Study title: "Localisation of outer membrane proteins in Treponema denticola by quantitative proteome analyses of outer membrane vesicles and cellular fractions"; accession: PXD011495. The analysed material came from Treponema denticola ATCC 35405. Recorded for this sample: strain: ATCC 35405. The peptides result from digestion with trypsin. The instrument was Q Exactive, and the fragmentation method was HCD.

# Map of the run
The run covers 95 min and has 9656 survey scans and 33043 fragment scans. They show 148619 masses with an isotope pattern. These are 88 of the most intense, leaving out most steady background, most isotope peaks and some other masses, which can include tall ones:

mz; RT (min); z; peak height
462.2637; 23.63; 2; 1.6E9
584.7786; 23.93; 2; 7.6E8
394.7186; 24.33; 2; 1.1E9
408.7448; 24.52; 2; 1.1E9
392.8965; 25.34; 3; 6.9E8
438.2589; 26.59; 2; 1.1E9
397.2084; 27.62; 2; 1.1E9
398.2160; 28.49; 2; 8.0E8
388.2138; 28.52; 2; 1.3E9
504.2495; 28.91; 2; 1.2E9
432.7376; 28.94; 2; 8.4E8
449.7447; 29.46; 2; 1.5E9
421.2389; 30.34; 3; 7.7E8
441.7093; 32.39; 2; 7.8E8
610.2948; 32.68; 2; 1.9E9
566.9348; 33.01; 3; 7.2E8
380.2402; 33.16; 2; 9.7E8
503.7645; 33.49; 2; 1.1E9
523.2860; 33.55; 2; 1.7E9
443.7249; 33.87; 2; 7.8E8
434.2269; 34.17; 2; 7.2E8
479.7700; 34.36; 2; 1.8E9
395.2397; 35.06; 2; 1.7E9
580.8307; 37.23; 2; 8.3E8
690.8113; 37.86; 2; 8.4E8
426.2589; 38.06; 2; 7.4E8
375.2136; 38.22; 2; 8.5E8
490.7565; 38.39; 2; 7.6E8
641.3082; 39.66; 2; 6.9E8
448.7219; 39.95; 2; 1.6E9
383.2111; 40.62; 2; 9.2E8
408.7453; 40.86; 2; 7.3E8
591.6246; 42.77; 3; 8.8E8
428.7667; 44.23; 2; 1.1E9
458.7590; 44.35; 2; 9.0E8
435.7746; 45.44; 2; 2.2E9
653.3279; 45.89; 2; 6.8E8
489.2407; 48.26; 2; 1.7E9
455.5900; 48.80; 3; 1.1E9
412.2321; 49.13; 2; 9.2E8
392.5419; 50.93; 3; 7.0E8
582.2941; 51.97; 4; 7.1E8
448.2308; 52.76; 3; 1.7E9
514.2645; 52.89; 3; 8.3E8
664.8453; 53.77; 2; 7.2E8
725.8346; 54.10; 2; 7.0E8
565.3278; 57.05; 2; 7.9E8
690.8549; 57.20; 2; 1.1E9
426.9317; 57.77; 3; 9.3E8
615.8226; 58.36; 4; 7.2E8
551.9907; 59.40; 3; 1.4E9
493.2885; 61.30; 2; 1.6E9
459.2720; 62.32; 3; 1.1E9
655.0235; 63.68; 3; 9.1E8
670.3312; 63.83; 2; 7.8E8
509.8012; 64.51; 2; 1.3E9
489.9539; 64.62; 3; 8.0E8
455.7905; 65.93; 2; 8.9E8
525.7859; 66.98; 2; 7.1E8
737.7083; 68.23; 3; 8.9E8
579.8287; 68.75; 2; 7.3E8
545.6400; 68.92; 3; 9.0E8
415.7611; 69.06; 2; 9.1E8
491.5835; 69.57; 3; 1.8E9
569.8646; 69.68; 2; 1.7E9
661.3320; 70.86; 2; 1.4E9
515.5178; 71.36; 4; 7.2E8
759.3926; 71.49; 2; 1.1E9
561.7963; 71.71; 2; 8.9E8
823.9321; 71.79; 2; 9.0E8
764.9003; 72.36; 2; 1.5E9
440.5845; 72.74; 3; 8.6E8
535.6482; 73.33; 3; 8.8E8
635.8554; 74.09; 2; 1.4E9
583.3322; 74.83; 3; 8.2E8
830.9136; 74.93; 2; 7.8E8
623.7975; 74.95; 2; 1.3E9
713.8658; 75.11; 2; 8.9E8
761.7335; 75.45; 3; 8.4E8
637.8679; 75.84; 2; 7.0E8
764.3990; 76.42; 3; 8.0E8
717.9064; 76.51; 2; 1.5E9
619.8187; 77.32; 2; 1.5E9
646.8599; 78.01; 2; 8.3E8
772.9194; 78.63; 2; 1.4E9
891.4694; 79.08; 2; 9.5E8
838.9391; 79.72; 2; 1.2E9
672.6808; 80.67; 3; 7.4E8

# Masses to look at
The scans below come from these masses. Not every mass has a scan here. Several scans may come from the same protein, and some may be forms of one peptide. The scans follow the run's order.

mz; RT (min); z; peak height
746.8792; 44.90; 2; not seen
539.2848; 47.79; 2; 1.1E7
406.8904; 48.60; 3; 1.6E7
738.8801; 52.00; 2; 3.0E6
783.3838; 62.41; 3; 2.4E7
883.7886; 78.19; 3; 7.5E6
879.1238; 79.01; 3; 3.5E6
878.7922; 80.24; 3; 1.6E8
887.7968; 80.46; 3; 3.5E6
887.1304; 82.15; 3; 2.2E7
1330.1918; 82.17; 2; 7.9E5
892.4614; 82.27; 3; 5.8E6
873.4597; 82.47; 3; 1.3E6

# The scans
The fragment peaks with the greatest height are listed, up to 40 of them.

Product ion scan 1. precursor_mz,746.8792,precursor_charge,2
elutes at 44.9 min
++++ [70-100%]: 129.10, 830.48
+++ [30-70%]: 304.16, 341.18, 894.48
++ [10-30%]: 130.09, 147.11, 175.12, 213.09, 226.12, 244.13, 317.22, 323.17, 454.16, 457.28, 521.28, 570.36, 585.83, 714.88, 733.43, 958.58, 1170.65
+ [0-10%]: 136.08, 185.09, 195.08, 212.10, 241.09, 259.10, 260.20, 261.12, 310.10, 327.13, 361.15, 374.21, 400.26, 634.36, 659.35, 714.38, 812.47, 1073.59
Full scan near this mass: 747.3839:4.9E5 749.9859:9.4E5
Potential peptides: {"GSNPDKPYLGM[+15.9949]GLK": 0.99}
From: Major outer sheath protein (TDE_0405, F7IWF6)
Matched peaks: 147.11 y1, 260.20 y2, 317.22 y3, 521.28 y5, 634.36 y6, 894.48 y8, 259.10 b3, 129.10 y1-H2O, 130.09 y1-NH3, 400.26 y4-CH4SO, 457.28 y5-CH4SO, 570.36 y6-CH4SO, 733.43 y7-CH4SO, 830.48 y8-CH4SO, 958.58 y9-CH4SO, 1073.59 y10-CH4SO, 1170.65 y11-CH4SO, 241.09 b3-H2O, 454.16 b5-NH3, 714.88 p-CH4SO^2, 327.13 NPD internal, 341.18 PDK internal, 374.21 PYL internal, 714.38 PDKPYL internal, 136.08 imm(Y)

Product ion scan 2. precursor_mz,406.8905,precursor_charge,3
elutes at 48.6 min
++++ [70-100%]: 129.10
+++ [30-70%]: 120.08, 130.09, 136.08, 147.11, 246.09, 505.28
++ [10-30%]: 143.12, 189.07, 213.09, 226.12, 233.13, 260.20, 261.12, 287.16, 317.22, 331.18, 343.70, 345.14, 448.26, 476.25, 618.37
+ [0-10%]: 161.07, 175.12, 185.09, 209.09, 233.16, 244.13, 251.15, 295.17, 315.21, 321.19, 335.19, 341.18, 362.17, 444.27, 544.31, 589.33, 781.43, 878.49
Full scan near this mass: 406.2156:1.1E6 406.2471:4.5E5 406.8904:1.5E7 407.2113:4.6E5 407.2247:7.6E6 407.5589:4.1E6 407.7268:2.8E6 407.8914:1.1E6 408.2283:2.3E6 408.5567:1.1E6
Against scan 1, this peptide measures about 274.09 Da lighter. Shared peaks include that scan's y1, y2 and y3.
Potential peptides: {"PDKPYLGMGLK": 0.99}
From: Major outer sheath protein (TDE_0405, F7IWF6)
Matched peaks: 147.11 y1, 260.20 y2, 317.22 y3, 448.26 y4, 505.28 y5, 618.37 y6, 781.43 y7, 878.49 y8, 213.09 b2, 341.18 b3, 129.10 y1-H2O, 130.09 y1-NH3, 185.09 a2, 161.07 GM-CO internal, 189.07 GM internal, 233.13 PY-CO internal, 244.13 DK internal, 246.09 GMG internal, 261.12 PY internal, 136.08 imm(Y)

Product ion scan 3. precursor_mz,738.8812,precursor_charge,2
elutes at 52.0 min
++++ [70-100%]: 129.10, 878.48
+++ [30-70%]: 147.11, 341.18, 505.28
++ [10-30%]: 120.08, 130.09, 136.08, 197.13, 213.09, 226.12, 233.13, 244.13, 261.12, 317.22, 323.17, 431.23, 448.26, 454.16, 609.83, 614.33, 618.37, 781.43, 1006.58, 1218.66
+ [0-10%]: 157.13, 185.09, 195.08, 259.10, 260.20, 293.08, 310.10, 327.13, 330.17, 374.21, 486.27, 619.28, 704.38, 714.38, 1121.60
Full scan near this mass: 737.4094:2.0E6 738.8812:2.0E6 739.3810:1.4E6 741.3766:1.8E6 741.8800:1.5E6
Compared with scan 1, this peptide measures about 16.00 Da lighter. The peaks in common include that scan's b3, y1, y2 and y3. Moved by the same mass: that scan's y5 to 505.28, y6 to 618.37, y8 to 878.48.
Potential peptides: {"GSNPDKPYLGMGLK": 0.99}
From: Major outer sheath protein (TDE_0405, F7IWF6)
Matched peaks: 147.11 y1, 260.20 y2, 317.22 y3, 448.26 y4, 505.28 y5, 618.37 y6, 781.43 y7, 878.48 y8, 1006.58 y9, 1121.60 y10, 1218.66 y11, 609.83 y11^2, 259.10 b3, 129.10 y1-H2O, 130.09 y1-NH3, 431.23 y4-NH3, 454.16 b5-NH3, 185.09 PD-CO internal, 213.09 PD internal, 233.13 PY-CO internal, 244.13 DK internal, 261.12 PY internal, 327.13 NPD internal, 341.18 PDK internal, 374.21 PYL internal, 714.38 PDKPYL internal, 136.08 imm(Y)

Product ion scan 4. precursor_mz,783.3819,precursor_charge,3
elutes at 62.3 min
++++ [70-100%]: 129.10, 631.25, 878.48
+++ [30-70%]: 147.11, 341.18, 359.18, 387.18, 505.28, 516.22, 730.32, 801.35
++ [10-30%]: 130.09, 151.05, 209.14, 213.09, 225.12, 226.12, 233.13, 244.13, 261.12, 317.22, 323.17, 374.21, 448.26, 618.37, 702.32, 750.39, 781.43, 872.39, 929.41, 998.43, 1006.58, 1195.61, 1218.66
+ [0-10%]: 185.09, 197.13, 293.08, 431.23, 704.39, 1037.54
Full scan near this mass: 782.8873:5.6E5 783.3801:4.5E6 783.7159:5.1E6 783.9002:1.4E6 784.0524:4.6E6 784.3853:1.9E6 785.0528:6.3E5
Potential peptides: no peptide assigned

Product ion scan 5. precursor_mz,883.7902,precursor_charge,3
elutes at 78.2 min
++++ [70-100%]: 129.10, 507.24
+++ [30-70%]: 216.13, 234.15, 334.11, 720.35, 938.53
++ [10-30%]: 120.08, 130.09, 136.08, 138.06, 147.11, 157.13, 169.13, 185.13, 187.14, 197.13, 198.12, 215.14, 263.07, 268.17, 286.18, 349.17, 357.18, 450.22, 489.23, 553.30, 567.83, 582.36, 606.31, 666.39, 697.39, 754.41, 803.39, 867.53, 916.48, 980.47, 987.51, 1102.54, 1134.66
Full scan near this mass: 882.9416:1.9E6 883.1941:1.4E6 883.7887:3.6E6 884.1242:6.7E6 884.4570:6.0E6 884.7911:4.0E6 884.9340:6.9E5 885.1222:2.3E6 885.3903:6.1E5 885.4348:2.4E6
Potential peptides: {"LGSKPVDGLALTLAM[+15.9949]DALM[+15.9949]NVGTDSK": 0.90}
From: Major outer sheath protein (TDE_0405, F7IWF6)
Matched peaks: 147.11 y1, 234.15 y2, 349.17 y3, 450.22 y4, 507.24 y5, 606.31 y6, 720.35 y7, 980.47 y9, 582.36 b6, 697.39 b7, 754.41 b8, 938.53 b10, 129.10 y1-H2O, 130.09 y1-NH3, 216.13 y2-H2O, 489.23 y5-H2O, 803.39 y8-CH4SO, 916.48 y9-CH4SO, 987.51 y10-CH4SO, 1102.54 y11-CH4SO, 1134.66 b12-H2O, 567.83 b12-H2O^2, 157.13 LA-CO internal, 169.13 PV-CO internal, 185.13 LA internal, 187.14 LT-CO internal, 197.13 PV internal, 215.14 LT internal, 263.07 M[+15.9949]D internal, 268.17 ALT-H2O internal, 286.18 ALT internal, 334.11 AM[+15.9949]D internal, 357.18 DGLA internal, 553.30 PVDGLA internal

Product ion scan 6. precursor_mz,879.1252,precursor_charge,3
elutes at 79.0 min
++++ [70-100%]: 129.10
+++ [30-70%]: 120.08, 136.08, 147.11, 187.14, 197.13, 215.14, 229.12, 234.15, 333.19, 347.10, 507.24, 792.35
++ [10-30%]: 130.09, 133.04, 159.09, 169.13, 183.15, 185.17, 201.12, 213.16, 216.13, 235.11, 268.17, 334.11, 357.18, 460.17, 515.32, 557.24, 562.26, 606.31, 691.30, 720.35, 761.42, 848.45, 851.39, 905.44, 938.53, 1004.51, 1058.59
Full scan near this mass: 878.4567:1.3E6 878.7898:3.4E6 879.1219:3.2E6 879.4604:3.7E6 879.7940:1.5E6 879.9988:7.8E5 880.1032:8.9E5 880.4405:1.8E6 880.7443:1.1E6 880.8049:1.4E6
Potential peptides: {"LGSKPVDGLALTLAM[+15.9949]DALMNVGTDSK as its M+2 isotope": 0.90}
From: Major outer sheath protein (TDE_0405, F7IWF6)
Matched peaks: 147.11 y1, 234.15 y2, 507.24 y5, 606.31 y6, 720.35 y7, 851.39 y8, 938.53 b10, 129.10 y1-H2O, 130.09 y1-NH3, 216.13 y2-H2O, 334.11 AM[+15.9949]D internal, 357.18 DGLA internal
Probable second peptide in the scan: KLYADAVSPLC[+57.0215]GEILVLTENDWK (3+, m/z 878.79): 333.19 y2, 562.26 y4, 691.30 y5, 761.42 b7, 792.35 y6, 848.45 b8, 905.44 y7, 1004.51 y8, 1058.59 b10

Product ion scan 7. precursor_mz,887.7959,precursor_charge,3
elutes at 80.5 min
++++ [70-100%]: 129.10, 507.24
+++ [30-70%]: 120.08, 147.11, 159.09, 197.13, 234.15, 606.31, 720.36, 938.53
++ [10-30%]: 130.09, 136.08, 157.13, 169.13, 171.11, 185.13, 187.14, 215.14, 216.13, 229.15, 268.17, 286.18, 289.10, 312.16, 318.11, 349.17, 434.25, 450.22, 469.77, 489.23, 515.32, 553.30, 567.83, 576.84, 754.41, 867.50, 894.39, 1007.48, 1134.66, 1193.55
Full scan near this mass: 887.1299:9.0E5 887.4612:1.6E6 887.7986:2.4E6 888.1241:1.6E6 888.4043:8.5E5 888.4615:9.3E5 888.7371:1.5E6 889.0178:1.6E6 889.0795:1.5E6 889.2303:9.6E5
Potential peptides: none found

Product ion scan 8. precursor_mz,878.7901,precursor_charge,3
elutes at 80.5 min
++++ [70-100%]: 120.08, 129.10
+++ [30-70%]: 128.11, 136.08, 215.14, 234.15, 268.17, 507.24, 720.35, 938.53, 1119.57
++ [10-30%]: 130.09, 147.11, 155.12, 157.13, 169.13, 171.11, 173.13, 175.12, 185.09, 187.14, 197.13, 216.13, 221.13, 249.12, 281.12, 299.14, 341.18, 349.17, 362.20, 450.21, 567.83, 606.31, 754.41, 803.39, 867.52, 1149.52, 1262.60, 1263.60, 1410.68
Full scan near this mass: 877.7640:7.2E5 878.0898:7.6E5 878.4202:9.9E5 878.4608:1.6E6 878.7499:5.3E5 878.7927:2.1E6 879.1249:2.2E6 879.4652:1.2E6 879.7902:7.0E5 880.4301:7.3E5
Potential peptides: {"LGSKPVDGLALTLAM[+15.9949]DALMNVGTDSK as its M+1 isotope": 0.70, "LGSKPVDGLALTLAMDALM[+15.9949]NVGTDSK as its M+1 isotope": 0.20}
Same sequence; the site is what is uncertain.
From: Major outer sheath protein (TDE_0405, F7IWF6)
Matched peaks, taking the likeliest candidate: 147.11 y1, 234.15 y2, 349.17 y3, 450.21 y4, 507.24 y5, 606.31 y6, 720.35 y7, 171.11 b2, 754.41 b8, 938.53 b10, 129.10 y1-H2O, 130.09 y1-NH3, 216.13 y2-H2O, 567.83 b12-H2O^2

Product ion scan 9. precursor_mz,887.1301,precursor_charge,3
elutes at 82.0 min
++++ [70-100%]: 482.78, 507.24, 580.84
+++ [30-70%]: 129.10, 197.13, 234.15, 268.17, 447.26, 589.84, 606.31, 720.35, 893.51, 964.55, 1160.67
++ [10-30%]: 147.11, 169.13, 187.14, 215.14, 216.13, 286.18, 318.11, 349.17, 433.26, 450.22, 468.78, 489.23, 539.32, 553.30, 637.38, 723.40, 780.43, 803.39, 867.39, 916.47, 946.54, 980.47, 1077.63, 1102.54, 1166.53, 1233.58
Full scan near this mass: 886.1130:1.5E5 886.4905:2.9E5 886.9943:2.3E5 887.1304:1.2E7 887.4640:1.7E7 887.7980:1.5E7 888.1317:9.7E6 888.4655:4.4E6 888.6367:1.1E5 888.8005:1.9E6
Compared with scan 5, the neutral mass is about 10.02 Da heavier. Shared peaks include scan 5's y1, y2, y3, y4, y5, y6, y7 and y9.
Potential peptides: {"[+26.0157]-LGSKPVDGLALTLAMDALM[+15.9949]NVGTDSK": 0.85}
From: Major outer sheath protein (TDE_0405, F7IWF6)
Matched peaks: 147.11 y1, 234.15 y2, 349.17 y3, 450.22 y4, 507.24 y5, 606.31 y6, 720.35 y7, 867.39 y8, 980.47 y9, 1166.53 y11, 197.13 b2, 723.40 b7, 780.43 b8, 893.51 b9, 447.26 b9^2, 964.55 b10, 482.78 b10^2, 1077.63 b11, 539.32 b11^2, 589.84 b12^2, 129.10 y1-H2O, 216.13 y2-H2O, 489.23 y5-H2O, 803.39 y8-CH4SO, 916.47 y9-CH4SO, 1102.54 y11-CH4SO, 1233.58 y12-CH4SO, 946.54 b10-H2O, 1160.67 b12-H2O, 580.84 b12-H2O^2, 637.38 b13-H2O^2, 169.13 a2, 187.14 LT-CO internal, 215.14 LT internal, 268.17 ALT-H2O internal, 286.18 ALT internal, 318.11 AMD internal, 553.30 PVDGLA internal

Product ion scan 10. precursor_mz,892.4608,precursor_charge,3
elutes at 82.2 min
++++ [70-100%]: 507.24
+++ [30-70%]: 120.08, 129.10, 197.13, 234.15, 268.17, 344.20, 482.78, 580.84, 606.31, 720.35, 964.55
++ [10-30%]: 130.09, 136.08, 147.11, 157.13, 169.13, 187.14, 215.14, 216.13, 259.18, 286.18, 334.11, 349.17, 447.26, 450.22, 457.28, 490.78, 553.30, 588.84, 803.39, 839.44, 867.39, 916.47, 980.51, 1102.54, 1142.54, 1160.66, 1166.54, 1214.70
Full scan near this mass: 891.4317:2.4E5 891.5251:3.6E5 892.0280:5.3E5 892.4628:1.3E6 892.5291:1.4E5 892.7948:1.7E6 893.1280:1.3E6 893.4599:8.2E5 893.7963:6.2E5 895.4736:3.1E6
Potential peptides: {"[+42.0106]-LGSKPVDGLALTLAMDALM[+15.9949]NVGTDSK": 0.35}
From: Major outer sheath protein (TDE_0405, F7IWF6), if the peptide is right
Matched peaks: 147.11 y1, 234.15 y2, 349.17 y3, 450.22 y4, 507.24 y5, 606.31 y6, 720.35 y7, 867.39 y8, 1166.54 y11, 490.78 b10^2, 129.10 y1-H2O, 130.09 y1-NH3, 216.13 y2-H2O, 803.39 y8-CH4SO, 916.47 y9-CH4SO, 1102.54 y11-CH4SO, 588.84 b12-H2O^2, 839.44 b17-H2O^2, 268.17 ALT-H2O internal, 286.18 ALT internal, 553.30 PVDGLA internal

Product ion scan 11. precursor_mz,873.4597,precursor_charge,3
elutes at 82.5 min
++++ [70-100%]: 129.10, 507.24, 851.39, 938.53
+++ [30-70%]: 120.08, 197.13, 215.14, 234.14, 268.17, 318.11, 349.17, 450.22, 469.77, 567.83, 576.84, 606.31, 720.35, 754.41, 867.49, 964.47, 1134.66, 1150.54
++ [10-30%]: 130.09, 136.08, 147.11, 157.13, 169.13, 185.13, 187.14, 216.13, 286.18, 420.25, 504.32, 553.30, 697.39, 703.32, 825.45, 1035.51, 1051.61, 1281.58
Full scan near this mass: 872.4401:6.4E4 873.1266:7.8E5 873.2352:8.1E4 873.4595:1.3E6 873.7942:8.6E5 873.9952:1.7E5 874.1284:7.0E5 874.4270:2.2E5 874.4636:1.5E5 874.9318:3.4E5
Potential peptides: {"LGSKPVDGLALTLAMDALMNVGTDSK as its M+1 isotope": 0.99}
From: Major outer sheath protein (TDE_0405, F7IWF6)
Matched peaks: 147.11 y1, 234.14 y2, 349.17 y3, 450.22 y4, 507.24 y5, 606.31 y6, 720.35 y7, 851.39 y8, 964.47 y9, 1035.51 y10, 1150.54 y11, 1281.58 y12, 697.39 b7, 754.41 b8, 867.49 b9, 938.53 b10, 469.77 b10^2, 1051.61 b11, 576.84 b12^2, 129.10 y1-H2O, 130.09 y1-NH3, 216.13 y2-H2O, 703.32 y7-NH3, 1134.66 b12-H2O, 567.83 b12-H2O^2, 157.13 LA-CO internal, 169.13 PV-CO internal, 185.13 LA internal, 187.14 LT-CO internal, 197.13 PV internal, 215.14 LT internal, 268.17 ALT-H2O internal, 286.18 ALT internal, 318.11 AMD internal, 553.30 PVDGLA internal

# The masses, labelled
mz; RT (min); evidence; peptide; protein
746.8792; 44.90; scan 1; GSNPDKPYLGM[+15.9949]GLK; Major outer sheath protein (F7IWF6)
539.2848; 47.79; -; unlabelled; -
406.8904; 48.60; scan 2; PDKPYLGMGLK; Major outer sheath protein (F7IWF6)
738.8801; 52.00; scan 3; GSNPDKPYLGMGLK; Major outer sheath protein (F7IWF6)
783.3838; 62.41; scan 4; unlabelled; -
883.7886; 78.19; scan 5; LGSKPVDGLALTLAM[+15.9949]DALM[+15.9949]NVGTDSK; Major outer sheath protein (F7IWF6)
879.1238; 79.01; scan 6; LGSKPVDGLALTLAM[+15.9949]DALMNVGTDSK as its M+2 isotope; Major outer sheath protein (F7IWF6)
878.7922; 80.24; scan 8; LGSKPVDGLALTLAM[+15.9949]DALMNVGTDSK as its M+1 isotope (site uncertain); Major outer sheath protein (F7IWF6)
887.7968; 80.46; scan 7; unlabelled; -
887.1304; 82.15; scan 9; [+26.0157]-LGSKPVDGLALTLAMDALM[+15.9949]NVGTDSK; Major outer sheath protein (F7IWF6)
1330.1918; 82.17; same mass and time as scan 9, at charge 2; [+26.0157]-LGSKPVDGLALTLAMDALM[+15.9949]NVGTDSK; Major outer sheath protein (F7IWF6)
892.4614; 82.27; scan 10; [+42.0106]-LGSKPVDGLALTLAMDALM[+15.9949]NVGTDSK (only a guess); Major outer sheath protein (F7IWF6), if the peptide is right
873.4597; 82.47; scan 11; LGSKPVDGLALTLAMDALMNVGTDSK as its M+1 isotope; Major outer sheath protein (F7IWF6)

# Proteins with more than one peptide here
- Scans 1, 2, 3, 5, 6, 8, 9 and 11: 3 peptides of Major outer sheath protein (TDE_0405, F7IWF6). These scans cover residues 318-357 of its 543 residues. Scan 10 may belong here too.